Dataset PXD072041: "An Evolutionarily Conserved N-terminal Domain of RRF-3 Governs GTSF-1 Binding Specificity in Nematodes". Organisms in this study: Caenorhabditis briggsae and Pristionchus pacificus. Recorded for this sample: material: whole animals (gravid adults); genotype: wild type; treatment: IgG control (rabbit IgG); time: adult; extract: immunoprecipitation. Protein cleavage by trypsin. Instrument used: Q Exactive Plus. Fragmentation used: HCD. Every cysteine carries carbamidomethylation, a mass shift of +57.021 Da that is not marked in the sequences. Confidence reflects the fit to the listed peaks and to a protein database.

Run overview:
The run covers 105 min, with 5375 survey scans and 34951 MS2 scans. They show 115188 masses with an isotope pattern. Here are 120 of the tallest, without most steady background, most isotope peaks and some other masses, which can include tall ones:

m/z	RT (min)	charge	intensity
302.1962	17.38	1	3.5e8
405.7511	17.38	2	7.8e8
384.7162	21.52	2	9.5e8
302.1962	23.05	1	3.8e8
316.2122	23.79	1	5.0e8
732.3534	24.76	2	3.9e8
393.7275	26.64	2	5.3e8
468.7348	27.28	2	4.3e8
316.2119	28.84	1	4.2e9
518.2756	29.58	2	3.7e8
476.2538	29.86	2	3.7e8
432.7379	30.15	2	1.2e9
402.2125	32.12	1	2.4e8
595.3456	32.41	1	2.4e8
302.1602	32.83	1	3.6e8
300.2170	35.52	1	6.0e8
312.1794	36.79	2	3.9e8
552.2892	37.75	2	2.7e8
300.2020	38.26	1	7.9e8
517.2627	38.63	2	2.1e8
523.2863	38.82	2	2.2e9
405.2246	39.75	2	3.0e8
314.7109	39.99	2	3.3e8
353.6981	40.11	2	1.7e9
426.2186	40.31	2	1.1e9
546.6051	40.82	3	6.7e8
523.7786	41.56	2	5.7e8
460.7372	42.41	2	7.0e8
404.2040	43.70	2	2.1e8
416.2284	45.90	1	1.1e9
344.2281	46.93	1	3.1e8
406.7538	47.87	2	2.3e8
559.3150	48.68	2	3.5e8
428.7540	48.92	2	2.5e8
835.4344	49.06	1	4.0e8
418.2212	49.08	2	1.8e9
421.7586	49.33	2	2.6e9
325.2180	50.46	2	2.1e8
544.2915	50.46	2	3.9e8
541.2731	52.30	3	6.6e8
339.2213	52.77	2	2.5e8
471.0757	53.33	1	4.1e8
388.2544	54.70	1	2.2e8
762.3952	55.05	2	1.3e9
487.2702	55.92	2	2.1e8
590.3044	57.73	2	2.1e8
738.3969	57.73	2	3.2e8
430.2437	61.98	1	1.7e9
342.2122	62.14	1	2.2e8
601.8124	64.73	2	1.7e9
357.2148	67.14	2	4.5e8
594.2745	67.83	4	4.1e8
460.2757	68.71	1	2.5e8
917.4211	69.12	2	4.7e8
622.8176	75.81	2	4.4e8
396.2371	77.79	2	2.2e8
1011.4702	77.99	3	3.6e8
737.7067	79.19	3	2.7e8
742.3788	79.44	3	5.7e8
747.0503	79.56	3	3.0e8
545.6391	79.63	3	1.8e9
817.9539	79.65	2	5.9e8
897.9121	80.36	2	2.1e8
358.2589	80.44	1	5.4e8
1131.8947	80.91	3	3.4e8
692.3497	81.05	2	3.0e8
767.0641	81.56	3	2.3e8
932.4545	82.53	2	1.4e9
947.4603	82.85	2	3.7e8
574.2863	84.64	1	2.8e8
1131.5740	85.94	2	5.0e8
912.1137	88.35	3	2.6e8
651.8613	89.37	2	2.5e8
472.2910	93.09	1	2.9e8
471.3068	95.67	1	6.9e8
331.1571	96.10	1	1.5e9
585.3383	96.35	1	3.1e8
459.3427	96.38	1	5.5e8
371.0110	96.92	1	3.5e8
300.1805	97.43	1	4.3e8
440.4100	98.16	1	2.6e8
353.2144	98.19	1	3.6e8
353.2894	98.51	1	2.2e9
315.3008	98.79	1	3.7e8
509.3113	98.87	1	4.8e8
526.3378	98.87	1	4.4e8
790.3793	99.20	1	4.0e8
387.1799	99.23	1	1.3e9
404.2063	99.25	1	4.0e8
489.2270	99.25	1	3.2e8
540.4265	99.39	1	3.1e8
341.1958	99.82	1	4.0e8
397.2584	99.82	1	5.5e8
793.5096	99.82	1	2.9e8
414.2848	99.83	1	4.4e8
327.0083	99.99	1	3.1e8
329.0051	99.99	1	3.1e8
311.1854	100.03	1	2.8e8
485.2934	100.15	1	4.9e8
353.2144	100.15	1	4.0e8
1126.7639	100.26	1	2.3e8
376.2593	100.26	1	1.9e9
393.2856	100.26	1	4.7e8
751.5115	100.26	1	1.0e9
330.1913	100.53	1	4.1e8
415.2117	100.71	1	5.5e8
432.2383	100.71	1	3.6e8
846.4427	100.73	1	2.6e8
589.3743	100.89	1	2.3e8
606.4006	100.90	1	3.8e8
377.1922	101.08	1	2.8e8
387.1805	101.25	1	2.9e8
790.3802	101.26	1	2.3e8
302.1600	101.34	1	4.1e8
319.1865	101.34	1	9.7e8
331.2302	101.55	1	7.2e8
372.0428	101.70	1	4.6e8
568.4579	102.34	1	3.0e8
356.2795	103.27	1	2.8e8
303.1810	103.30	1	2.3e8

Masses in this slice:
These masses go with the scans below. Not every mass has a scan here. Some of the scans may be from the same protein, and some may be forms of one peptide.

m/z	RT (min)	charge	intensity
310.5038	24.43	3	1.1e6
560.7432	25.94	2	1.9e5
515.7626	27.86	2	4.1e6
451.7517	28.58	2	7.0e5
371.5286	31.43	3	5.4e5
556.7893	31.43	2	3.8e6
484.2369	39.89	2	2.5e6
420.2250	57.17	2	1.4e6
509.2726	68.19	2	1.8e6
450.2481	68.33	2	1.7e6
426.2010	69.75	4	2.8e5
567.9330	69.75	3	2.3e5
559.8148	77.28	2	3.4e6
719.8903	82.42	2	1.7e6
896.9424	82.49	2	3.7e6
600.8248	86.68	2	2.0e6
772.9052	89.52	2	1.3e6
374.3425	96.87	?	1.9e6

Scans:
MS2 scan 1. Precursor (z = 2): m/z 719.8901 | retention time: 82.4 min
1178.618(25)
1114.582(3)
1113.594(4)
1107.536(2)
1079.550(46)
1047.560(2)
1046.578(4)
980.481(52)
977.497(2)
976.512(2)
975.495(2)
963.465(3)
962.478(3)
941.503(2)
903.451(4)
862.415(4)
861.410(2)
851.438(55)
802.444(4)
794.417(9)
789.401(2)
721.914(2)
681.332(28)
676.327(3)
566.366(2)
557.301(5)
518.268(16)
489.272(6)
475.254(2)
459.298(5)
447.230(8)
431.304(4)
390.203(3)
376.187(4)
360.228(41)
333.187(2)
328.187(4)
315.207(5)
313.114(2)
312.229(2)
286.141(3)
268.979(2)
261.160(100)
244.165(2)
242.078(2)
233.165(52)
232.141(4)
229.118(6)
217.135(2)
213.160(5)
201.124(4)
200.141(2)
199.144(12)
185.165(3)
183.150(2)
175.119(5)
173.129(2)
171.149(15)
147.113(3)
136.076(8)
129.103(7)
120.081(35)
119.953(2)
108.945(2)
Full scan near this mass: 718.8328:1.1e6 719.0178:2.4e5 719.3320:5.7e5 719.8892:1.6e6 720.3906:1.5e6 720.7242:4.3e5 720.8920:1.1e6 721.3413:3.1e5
Leading candidate: FLVVEGLYANTGR
Conf.: high, 99%
Other candidates: nothing close
From: Serine palmitoyltransferase 1 (WBGene00114119, A0A2A6CG88, Pristionchus pacificus)
Matched peaks:
b2 261.160
y8 851.438
a2 233.165
y9 980.481
y10 1079.550
b3 360.228
immonium F 120.081
y6 681.332
y11 1178.618
y5 518.268
internal-VV-CO 171.149
internal-VV 199.144
y7 794.417
y4 447.230
immonium Y 136.076
internal-VE 229.118
b4 459.298
y1 175.119
internal-LV 213.160
internal-VE-CO 201.124
a4 431.304
internal-VVE 328.187
y2 232.141
y9-H2O 962.478
internal-LV-CO 185.165
internal-VEG 286.141
y3 333.187
internal-LVV 312.229

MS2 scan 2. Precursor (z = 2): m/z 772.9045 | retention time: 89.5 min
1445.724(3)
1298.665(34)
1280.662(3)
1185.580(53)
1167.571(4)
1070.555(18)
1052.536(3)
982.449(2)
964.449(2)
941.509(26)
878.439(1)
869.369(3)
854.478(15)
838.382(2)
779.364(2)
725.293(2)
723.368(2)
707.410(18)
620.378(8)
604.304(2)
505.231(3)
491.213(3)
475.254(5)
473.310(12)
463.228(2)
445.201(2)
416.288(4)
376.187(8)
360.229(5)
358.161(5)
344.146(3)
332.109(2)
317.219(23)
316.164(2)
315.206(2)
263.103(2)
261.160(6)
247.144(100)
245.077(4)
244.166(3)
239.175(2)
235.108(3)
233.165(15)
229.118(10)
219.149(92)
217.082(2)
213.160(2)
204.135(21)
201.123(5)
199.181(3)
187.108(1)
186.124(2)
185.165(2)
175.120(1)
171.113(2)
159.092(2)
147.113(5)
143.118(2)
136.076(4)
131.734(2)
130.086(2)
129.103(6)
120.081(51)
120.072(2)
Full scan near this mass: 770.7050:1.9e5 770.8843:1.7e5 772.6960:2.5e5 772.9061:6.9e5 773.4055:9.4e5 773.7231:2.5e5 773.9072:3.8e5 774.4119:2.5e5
Leading candidate: VFIDESFSFGVLGK
Conf.: high, 99%
Other candidates: nothing close
From: Serine palmitoyltransferase 1 (WBGene00114119, A0A2A6CG88, Pristionchus pacificus)
Matched peaks:
b2 247.144
a2 219.149
y11 1185.580
immonium F 120.081
y12 1298.665
y9 941.509
y3 317.219
y2 204.135
y10 1070.555
y7 707.410
y8 854.478
internal-FI-CO 233.165
y5 473.310
internal-ID 229.118
y6 620.378
internal-FID 376.187
y1-H2O 129.103
internal-FI 261.160
y1 147.113
internal-IDE 358.161
internal-ID-CO 201.123
b3 360.229
b4 475.254
internal-DE 245.077
y4 416.288
y11-H2O 1167.571
y13 1445.724
y12-H2O 1280.662
y10-H2O 1052.536
internal-FIDE 505.231
internal-SF 235.108
y1-NH3 130.086
internal-LG-CO 143.118
internal-DES 332.109
internal-VL 213.160
y2-H2O 186.124
y13++ 723.368
internal-LG 171.113
internal-VL-CO 185.165
internal-ES 217.082
b5 604.304
y2-NH3 187.108

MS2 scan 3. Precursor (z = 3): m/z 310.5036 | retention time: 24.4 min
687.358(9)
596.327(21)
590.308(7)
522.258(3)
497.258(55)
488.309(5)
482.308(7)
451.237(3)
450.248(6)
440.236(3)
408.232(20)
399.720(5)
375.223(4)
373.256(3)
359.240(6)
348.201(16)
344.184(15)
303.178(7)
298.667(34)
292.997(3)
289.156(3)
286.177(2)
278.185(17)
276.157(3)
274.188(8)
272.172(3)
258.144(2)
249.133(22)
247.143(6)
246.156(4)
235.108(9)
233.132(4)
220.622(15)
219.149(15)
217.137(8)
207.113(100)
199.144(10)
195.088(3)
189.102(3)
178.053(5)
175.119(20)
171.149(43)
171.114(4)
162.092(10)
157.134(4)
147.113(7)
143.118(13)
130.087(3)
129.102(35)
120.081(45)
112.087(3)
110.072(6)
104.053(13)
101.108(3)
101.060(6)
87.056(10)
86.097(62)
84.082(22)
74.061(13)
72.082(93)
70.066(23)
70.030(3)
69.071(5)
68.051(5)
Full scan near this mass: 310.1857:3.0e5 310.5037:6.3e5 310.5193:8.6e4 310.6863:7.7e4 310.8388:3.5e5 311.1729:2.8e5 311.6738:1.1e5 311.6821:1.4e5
Leading candidate: SFVVGHQR
Conf.: high, 99%
Other candidates: nothing close
From: Serine palmitoyltransferase 1 (WBGene00114119, A0A2A6CG88, Pristionchus pacificus)
Matched peaks:
a2 207.113
immonium V 72.082
y4 497.258
immonium F 120.081
internal-VV-CO 171.149
y5++ 298.667
y4++ 249.133
y5 596.327
y1 175.119
y6++ 348.201
y3++ 220.622
internal-FV-CO 219.149
internal-VV 199.144
b2 235.108
y2 303.178
immonium H 110.072
internal-FV 247.143
y3 440.236
immonium R-NH3 112.087
internal-GH 195.088

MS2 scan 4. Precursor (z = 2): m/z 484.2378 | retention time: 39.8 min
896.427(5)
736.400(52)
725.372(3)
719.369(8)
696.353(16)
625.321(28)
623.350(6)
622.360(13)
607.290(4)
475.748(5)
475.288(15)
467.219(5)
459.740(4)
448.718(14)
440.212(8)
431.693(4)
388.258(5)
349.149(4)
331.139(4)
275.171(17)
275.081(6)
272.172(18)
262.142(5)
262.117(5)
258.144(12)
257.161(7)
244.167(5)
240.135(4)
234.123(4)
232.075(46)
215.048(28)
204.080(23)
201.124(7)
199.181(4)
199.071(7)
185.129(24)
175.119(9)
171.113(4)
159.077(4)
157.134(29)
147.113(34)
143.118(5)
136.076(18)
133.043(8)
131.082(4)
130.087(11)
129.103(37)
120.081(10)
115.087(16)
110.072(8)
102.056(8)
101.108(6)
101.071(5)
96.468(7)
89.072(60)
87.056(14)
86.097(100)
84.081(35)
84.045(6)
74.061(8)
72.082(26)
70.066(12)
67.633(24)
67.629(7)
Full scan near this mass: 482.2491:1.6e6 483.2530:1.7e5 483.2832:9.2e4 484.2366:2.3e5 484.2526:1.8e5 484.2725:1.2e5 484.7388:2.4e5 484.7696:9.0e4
Leading candidate: ACNFSIQK
Conf.: high, 99%
Other candidates: nothing close
From: Serine palmitoyltransferase 1 (WBGene00114119, A0A2A6CG88, Pristionchus pacificus)
Matched peaks:
immonium L/I 86.097
y6 736.400
b2 232.075
y1-H2O 129.103
immonium K-NH3 84.081
y1 147.113
a2 204.080
y2 275.171
y4 475.288
y7++ 448.718
immonium N 87.056
y5 622.360
y2-NH3 258.144
y1-NH3 130.087
immonium F 120.081
immonium C(cam) 133.043
y6-NH3 719.369
y2-H2O 257.161
immonium Q-NH3 84.045
immonium K 101.108
immonium Q 101.071
y3 388.258
y7 896.427
internal-NFS 349.149
internal-NFS-H2O 331.139

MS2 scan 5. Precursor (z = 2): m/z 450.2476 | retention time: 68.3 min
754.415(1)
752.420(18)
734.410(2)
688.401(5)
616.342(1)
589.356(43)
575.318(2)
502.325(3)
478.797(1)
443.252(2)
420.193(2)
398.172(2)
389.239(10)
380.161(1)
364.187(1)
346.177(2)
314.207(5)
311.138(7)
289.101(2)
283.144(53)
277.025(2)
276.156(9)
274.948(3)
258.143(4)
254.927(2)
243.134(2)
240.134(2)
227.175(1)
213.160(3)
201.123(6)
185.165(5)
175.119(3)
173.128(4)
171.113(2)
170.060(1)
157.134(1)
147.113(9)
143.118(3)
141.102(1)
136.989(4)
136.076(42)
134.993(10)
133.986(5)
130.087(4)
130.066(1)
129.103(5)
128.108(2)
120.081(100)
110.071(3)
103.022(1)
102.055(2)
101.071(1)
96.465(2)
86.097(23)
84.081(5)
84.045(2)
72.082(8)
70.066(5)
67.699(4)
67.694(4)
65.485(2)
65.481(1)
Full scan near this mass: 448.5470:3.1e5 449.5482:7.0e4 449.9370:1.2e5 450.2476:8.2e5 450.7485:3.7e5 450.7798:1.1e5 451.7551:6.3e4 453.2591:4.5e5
Leading candidate: FYSILEK
Conf.: fairly high, 95%
Other candidates: nothing close
From: glutathione transferase (WBGene00273958, A0A2A6B6E7, Pristionchus pacificus)
Matched peaks:
immonium F 120.081
a2 283.144
y5 589.356
immonium Y 136.076
immonium L/I 86.097
y6 752.420
y3 389.239
y2 276.156
y1 147.113
b2 311.138
internal-SI 201.123
internal-SIL 314.207
immonium K-NH3 84.081
y1-H2O 129.103
y2-H2O 258.143
internal-SI-CO 173.128
y1-NH3 130.087
y4 502.325
internal-LE 243.134
internal-YSI-H2O 346.177
immonium E-H2O 84.045
y6-H2O 734.410
internal-SILE 443.252
immonium E 102.055
b3 398.172
b3-H2O 380.161
internal-IL 227.175
internal-YSI 364.187

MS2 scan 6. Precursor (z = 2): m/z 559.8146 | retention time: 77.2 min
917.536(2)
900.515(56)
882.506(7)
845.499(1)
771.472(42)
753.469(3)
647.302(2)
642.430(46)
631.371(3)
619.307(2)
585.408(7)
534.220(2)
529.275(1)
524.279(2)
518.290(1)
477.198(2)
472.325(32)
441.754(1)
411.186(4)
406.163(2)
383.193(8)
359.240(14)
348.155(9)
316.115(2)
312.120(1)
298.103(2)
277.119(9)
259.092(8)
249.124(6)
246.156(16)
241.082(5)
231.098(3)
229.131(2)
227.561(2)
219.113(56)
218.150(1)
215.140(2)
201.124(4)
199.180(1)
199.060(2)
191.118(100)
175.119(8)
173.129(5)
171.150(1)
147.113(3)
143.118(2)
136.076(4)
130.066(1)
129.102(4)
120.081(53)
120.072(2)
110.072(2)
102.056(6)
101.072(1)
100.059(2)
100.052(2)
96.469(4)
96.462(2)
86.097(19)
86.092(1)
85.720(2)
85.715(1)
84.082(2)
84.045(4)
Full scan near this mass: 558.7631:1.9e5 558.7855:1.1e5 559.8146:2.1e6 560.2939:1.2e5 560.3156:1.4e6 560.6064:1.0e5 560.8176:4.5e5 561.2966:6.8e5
Leading candidate: AFEEGILIAR
Conf.: high, 99%
Other candidates: nothing close
From: Serine palmitoyltransferase 1 (WBGene00114119, A0A2A6CG88, Pristionchus pacificus)
Matched peaks:
a2 191.118
b2 219.113
y8 900.515
immonium F 120.081
y6 642.430
y7 771.472
y4 472.325
immonium L/I 86.097
y2 246.156
y3 359.240
b3 348.155
internal-FE 277.119
y1 175.119
internal-EE 259.092
y5 585.408
y8-H2O 882.506
immonium E 102.056
internal-FE-CO 249.124
internal-EE-H2O 241.082
immonium E-H2O 84.045
internal-EE-CO 231.098
y7-H2O 753.469
internal-EEG 316.115
b6 647.302
b4 477.198
internal-FEE 406.163
internal-EEG-H2O 298.103
a6 619.307
b5 534.220
y2-NH3 229.131
y8-H2O++ 441.754

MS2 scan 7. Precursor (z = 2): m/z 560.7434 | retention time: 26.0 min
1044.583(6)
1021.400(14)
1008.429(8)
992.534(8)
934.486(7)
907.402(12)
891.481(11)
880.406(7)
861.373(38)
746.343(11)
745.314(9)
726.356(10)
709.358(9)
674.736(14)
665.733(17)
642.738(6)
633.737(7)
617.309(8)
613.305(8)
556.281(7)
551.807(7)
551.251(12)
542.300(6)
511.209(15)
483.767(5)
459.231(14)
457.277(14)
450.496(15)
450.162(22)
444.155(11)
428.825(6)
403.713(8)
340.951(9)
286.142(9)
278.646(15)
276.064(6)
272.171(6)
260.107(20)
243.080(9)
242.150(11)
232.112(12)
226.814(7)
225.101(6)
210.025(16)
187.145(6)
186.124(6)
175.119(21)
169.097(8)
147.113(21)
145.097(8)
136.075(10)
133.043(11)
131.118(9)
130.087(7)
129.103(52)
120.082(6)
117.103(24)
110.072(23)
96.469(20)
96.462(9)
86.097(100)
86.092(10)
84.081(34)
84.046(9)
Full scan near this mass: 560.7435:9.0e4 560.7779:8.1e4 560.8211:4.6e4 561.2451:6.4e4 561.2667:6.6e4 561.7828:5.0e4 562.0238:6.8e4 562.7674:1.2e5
Leading candidate: VCDECPNVK
Conf.: high, 99%
Other candidates: nothing close
From: Ubiquitin carboxyl-terminal hydrolase (WBGene00114898, A0A2A6CIP5, Pristionchus pacificus)
Matched peaks:
y1-H2O 129.103
y7 861.373
immonium K-NH3 84.081
y1 147.113
b2 260.107
y8++ 511.209
y8 1021.400
y4 457.277
a2 232.112
immonium C(cam) 133.043
y6 746.343
immonium E-H2O 84.046
y5 617.309
y1-NH3 130.087

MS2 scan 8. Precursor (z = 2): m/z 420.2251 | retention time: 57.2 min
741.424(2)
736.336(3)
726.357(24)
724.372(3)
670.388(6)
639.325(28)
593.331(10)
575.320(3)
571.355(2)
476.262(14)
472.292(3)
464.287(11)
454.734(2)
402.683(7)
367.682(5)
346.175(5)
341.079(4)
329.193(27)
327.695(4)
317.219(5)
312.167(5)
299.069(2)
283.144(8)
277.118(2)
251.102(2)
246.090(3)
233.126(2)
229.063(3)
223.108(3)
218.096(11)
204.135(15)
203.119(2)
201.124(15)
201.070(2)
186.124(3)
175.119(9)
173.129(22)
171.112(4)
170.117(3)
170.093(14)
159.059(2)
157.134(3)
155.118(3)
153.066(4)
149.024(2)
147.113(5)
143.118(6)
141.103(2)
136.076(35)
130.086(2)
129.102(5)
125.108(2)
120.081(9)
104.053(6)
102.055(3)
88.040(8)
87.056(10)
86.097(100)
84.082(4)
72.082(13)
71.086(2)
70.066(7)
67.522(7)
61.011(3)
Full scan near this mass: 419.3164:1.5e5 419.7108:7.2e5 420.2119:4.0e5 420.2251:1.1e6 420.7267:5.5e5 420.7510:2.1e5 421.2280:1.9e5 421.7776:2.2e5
Leading candidate: LSYFPGR
Conf.: high, 99%
Other candidates: nothing close
From: glutathione transferase (WBGene00273958, A0A2A6B6E7, Pristionchus pacificus)
Matched peaks:
immonium L/I 86.097
immonium Y 136.076
y5 639.325
y3 329.193
y6 726.357
a2 173.129
b2 201.124
y4 476.262
immonium F 120.081
y1 175.119
immonium P 70.066
b3-H2O 346.175
y3-NH3 312.167
internal-SY-CO 223.108
internal-SY 251.102

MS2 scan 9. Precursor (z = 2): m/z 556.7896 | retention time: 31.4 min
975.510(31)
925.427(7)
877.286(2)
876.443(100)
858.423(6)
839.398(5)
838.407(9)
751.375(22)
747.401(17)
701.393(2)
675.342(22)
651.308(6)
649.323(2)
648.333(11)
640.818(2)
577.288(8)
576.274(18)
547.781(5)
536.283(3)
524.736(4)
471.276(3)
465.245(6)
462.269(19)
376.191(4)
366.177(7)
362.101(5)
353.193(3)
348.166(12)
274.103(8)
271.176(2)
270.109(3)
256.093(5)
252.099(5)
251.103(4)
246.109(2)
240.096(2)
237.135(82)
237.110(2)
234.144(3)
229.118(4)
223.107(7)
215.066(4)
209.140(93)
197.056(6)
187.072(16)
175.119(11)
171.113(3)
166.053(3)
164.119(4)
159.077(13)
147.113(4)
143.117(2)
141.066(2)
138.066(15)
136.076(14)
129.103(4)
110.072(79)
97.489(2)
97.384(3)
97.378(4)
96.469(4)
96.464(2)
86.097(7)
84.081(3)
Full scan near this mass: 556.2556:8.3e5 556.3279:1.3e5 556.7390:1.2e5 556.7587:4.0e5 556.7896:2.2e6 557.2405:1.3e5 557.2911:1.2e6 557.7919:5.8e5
Leading candidate: HVEVADSSLR
Conf.: high, 99%
Other candidates: nothing close
From: Serine palmitoyltransferase 1 (WBGene00114119, A0A2A6CG88, Pristionchus pacificus)
Matched peaks:
y8 876.443
a2 209.140
b2 237.135
immonium H 110.072
y9 975.510
y4 462.269
y7 747.401
b3-H2O 348.166
y1 175.119
y6 648.333
y5 577.288
b3 366.177
immonium L/I 86.097
b4 465.245
b6 651.308
y8-H2O 858.423
p-H2O++ 547.781
internal-VE 229.118
internal-VA 171.113
b5 536.283
internal-VA-CO 143.117
y2-NH3 271.176
Likely interfering peptide: DASYVNTEGR [z=2] - b2 187.072, b3 274.103, y5 576.274, y6 675.342, y7 838.407

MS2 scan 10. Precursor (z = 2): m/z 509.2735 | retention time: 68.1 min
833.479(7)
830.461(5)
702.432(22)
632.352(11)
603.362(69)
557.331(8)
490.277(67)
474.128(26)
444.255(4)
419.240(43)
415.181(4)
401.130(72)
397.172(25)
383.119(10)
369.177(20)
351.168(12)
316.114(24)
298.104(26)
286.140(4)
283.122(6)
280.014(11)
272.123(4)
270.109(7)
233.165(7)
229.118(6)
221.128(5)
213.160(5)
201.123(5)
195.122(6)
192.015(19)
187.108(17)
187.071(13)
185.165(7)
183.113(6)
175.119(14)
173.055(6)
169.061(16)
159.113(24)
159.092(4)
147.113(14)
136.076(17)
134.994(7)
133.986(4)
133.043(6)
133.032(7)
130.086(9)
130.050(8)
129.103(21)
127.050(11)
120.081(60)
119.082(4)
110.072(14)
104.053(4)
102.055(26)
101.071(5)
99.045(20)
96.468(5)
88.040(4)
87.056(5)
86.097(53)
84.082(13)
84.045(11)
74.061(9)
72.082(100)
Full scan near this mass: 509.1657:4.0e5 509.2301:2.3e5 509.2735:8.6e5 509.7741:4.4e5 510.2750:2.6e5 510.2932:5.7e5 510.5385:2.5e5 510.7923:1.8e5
Leading candidate: EGEVLAPFR
Conf.: high, 99%
Other candidates: nothing close
From: Serine palmitoyltransferase 1 (WBGene00114119, A0A2A6CG88, Pristionchus pacificus)
Matched peaks:
immonium V 72.082
y5 603.362
y4 490.277
immonium F 120.081
immonium L/I 86.097
y3 419.240
a1 102.055
b3-H2O 298.104
b4-H2O 397.172
b3 316.114
y6 702.432
b2-H2O 169.061
y1 175.119
b2 187.071
immonium E-H2O 84.045
internal-VL-CO 185.165
internal-EV 229.118
internal-EV-CO 201.123
internal-VL 213.160
b4 415.181
internal-GEV 286.140

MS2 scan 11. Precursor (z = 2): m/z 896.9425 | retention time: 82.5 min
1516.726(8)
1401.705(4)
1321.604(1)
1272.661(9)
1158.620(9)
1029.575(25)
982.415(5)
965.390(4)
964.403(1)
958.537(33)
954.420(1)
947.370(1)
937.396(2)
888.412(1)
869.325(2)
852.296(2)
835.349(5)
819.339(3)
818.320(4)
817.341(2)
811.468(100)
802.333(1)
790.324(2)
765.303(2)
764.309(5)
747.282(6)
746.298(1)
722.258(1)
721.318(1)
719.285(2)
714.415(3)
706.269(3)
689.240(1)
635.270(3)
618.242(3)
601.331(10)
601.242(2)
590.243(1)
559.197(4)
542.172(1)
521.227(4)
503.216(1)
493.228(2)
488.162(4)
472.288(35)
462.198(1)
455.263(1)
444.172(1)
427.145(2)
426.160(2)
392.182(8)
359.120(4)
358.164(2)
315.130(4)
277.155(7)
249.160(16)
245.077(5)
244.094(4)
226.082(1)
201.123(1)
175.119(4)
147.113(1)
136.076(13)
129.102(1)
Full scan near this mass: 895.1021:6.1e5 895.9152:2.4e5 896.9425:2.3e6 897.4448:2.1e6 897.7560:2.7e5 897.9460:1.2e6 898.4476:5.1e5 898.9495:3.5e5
Leading candidate: YLDENEAFPIEPSIR
Conf.: high, 99%
Other candidates: nothing close
From: Serine palmitoyltransferase 1 (WBGene00114119, A0A2A6CG88, Pristionchus pacificus)
Matched peaks:
y7 811.468
y4 472.288
y8 958.537
y9 1029.575
a2 249.160
immonium Y 136.076
y5 601.331
y10 1158.620
y11 1272.661
y13 1516.726
b3 392.182
b2 277.155
b6-NH3 747.282
b8 982.415
b6 764.309
b7 835.349
internal-DE 245.077
y1 175.119
internal-NEA 315.130
b8-NH3 965.390
b7-NH3 818.320
internal-DEN 359.120
b4 521.227
internal-EN 244.094
internal-DENE 488.162
y12 1401.705
b5-NH3 618.242
y6 714.415
b5 635.270
b7-H2O 817.341
internal-LDE 358.164
a4 493.228
b6-H2O 746.298
internal-ENEA 444.172
y4-NH3 455.263
b8-H2O 964.403
internal-SI 201.123
a8 954.420
b4-H2O 503.216
b11 1321.604
internal-NEAF 462.198
internal-EN-H2O 226.082

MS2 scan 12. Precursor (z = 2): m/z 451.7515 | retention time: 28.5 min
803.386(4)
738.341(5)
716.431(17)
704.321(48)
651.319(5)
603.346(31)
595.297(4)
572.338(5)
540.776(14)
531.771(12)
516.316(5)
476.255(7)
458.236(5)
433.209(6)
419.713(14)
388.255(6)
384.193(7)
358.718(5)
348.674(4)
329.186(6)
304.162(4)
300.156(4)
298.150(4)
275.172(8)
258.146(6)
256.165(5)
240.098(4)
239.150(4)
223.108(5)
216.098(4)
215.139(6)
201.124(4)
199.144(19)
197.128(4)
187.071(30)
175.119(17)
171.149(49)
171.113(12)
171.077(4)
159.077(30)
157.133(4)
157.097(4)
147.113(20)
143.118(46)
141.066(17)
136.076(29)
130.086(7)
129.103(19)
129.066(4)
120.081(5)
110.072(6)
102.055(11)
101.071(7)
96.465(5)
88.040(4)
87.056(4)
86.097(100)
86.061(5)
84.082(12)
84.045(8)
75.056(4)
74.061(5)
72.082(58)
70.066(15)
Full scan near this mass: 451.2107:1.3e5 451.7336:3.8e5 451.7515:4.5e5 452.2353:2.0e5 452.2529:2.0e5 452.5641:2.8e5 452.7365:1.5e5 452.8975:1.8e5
Leading candidate: GEISQIQK
Conf.: fairly high, 95%
Other candidates: nothing close
From: Ubiquitin carboxyl-terminal hydrolase (WBGene00114898, A0A2A6CIP5, Pristionchus pacificus)
Matched peaks:
immonium L/I 86.097
y5 603.346
b2 187.071
a2 159.077
y1 147.113
y1-H2O 129.103
y6 716.431
immonium K-NH3 84.082
immonium E 102.055
immonium E-H2O 84.045
y2 275.172
immonium Q 101.071
y1-NH3 130.086
y3 388.255
y2-NH3 258.146
y6++ 358.718
y4 516.316
b3 300.156

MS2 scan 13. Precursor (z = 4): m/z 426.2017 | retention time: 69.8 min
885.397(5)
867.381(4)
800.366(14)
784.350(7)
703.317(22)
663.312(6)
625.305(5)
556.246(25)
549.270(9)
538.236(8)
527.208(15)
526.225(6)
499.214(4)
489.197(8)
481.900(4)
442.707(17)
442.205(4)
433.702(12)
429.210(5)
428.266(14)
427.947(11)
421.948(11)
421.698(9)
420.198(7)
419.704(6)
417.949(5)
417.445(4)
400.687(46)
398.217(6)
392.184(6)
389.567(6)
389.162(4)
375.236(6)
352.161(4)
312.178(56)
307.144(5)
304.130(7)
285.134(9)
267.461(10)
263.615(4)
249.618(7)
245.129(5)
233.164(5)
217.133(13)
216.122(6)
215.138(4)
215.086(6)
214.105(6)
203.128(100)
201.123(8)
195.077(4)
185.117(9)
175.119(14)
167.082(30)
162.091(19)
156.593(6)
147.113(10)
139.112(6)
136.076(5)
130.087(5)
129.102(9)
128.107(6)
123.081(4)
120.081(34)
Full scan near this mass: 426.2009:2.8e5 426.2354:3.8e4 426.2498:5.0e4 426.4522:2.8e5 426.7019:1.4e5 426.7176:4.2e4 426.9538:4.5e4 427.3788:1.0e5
Leading candidate: QMFHLSGTPFEDHR
Conf.: fairly high, 90%
Other candidates: nothing close
From: glutathione transferase (WBGene00273958, A0A2A6B6E7, Pristionchus pacificus)
Matched peaks:
y2 312.178
y6++ 400.687
immonium F 120.081
y4 556.246
y5 703.317
b8-H2O++ 442.707
b4-NH3 527.208
y1 175.119
y6 800.366
internal-PF-CO 217.133
p-NH3++++ 421.948
y6+++ 267.461
p-H2O++++ 421.698
internal-FH 285.134
y4-H2O 538.236
internal-PFED 489.197
internal-LS 201.123
b7-NH3 784.350
internal-FHL 398.217
b7-H2O++ 392.184
y3++ 214.105
b4-H2O 526.225
y2++ 156.593
internal-PF 245.129
b8-NH3 885.397
y5++ 352.161
b3-H2O 389.162
y7-H2O++ 442.205
b4-H2O++ 263.615

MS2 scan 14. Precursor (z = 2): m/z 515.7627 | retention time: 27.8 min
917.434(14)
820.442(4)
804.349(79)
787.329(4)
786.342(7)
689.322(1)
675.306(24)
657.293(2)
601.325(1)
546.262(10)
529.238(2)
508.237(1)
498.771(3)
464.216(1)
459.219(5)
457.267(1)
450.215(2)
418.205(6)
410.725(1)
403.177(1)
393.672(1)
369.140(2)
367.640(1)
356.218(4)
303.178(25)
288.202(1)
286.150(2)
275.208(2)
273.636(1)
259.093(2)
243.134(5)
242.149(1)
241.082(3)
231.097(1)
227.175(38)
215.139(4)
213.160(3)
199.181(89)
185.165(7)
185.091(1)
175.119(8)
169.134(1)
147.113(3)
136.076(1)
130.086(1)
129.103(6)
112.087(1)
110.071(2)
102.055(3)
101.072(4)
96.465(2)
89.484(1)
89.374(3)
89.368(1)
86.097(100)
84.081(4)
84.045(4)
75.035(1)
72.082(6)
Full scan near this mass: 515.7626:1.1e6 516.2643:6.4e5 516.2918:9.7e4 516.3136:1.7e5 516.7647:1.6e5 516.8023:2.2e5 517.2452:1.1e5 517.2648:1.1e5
Leading candidate: LLEEQDQR
Conf.: high, 99%
Other candidates: nothing close
From: Serine palmitoyltransferase 1 (WBGene00114119, A0A2A6CG88, Pristionchus pacificus)
Matched peaks:
immonium L/I 86.097
a2 199.181
y6 804.349
b2 227.175
y2 303.178
y5 675.306
y7 917.434
y4 546.262
y1 175.119
y6-H2O 786.342
y3 418.205
internal-LE 243.134
y7++ 459.219
y6-NH3 787.329
immonium E-H2O 84.045
immonium Q 101.072
b3 356.218
internal-LE-CO 215.139
immonium E 102.055
internal-EE-H2O 241.082
y4-NH3 529.238
internal-EE 259.093
y2-NH3 286.150
y7-H2O++ 450.215
y5-H2O 657.293
y6-H2O++ 393.672
y4++ 273.636
immonium R-NH3 112.087
internal-EE-CO 231.097

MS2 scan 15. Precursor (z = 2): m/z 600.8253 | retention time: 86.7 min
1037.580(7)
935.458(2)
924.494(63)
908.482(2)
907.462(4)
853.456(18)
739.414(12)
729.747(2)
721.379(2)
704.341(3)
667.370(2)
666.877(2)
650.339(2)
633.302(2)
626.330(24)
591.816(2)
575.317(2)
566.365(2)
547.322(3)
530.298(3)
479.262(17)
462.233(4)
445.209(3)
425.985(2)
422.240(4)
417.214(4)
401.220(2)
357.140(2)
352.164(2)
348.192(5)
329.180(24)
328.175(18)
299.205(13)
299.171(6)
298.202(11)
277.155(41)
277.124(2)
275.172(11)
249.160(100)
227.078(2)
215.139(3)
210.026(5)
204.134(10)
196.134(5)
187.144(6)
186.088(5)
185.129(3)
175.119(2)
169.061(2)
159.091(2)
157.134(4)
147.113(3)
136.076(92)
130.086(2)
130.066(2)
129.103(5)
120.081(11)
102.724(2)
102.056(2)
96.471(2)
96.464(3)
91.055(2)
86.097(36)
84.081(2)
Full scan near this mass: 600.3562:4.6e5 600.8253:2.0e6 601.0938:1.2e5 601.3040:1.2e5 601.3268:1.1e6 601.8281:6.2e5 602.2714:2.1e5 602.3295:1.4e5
Leading candidate: YLANLFGFAGK
Conf.: high, 99%
Other candidates: nothing close
From: glutathione transferase (WBGene00273958, A0A2A6B6E7, Pristionchus pacificus)
Matched peaks:
a2 249.160
immonium Y 136.076
y9 924.494
b2 277.155
immonium L/I 86.097
y6 626.330
y8 853.456
y5 479.262
y7 739.414
immonium F 120.081
y3 275.172
y2 204.134
y10 1037.580
internal-LAN 299.171
b3 348.192
internal-AN 186.088
y1-H2O 129.103
y9-NH3 907.462
y4 422.240
b4 462.233
internal-LA-CO 157.134
y1 147.113
internal-LA 185.129
a5 547.322
b4-NH3 445.209
internal-FGF 352.164
b5 575.317
immonium K-NH3 84.081
y1-NH3 130.086
p-H2O++ 591.816

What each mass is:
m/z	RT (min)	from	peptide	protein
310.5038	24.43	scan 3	SFVVGHQR	Serine palmitoyltransferase 1 (A0A2A6CG88)
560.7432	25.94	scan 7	VCDECPNVK	Ubiquitin carboxyl-terminal hydrolase (A0A2A6CIP5)
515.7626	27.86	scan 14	LLEEQDQR	Serine palmitoyltransferase 1 (A0A2A6CG88)
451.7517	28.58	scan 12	GEISQIQK	Ubiquitin carboxyl-terminal hydrolase (A0A2A6CIP5)
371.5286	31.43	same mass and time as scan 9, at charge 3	HVEVADSSLR	Serine palmitoyltransferase 1 (A0A2A6CG88)
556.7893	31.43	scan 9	HVEVADSSLR	Serine palmitoyltransferase 1 (A0A2A6CG88)
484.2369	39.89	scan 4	ACNFSIQK	Serine palmitoyltransferase 1 (A0A2A6CG88)
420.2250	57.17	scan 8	LSYFPGR	glutathione transferase (A0A2A6B6E7)
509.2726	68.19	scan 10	EGEVLAPFR	Serine palmitoyltransferase 1 (A0A2A6CG88)
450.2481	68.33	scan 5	FYSILEK	glutathione transferase (A0A2A6B6E7)
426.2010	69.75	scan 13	QMFHLSGTPFEDHR	glutathione transferase (A0A2A6B6E7)
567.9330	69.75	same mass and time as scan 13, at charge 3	QMFHLSGTPFEDHR	glutathione transferase (A0A2A6B6E7)
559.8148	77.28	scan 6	AFEEGILIAR	Serine palmitoyltransferase 1 (A0A2A6CG88)
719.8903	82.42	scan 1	FLVVEGLYANTGR	Serine palmitoyltransferase 1 (A0A2A6CG88)
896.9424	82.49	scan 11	YLDENEAFPIEPSIR	Serine palmitoyltransferase 1 (A0A2A6CG88)
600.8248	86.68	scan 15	YLANLFGFAGK	glutathione transferase (A0A2A6B6E7)
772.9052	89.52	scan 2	VFIDESFSFGVLGK	Serine palmitoyltransferase 1 (A0A2A6CG88)
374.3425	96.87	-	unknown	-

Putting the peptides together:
- Scans 1, 2, 3, 4, 6, 9, 10, 11 and 14: 9 peptides of Serine palmitoyltransferase 1 (WBGene00114119, A0A2A6CG88, Pristionchus pacificus). These scans cover residues 182-189, 212-219, 233-245, 263-276, 314-321, 382-400, 415-424 and 427-441 of its 467 residues.
- Scans 5, 8, 13 and 15: 4 peptides of glutathione transferase (WBGene00273958, A0A2A6B6E7, Pristionchus pacificus). These scans cover residues 425-431, 439-452, 489-499 and 551-557 of its 626 residues.
- Scans 7 and 12: 2 peptides of Ubiquitin carboxyl-terminal hydrolase (WBGene00114898, A0A2A6CIP5, Pristionchus pacificus). These scans cover residues 188-196 and 325-332 of its 823 residues.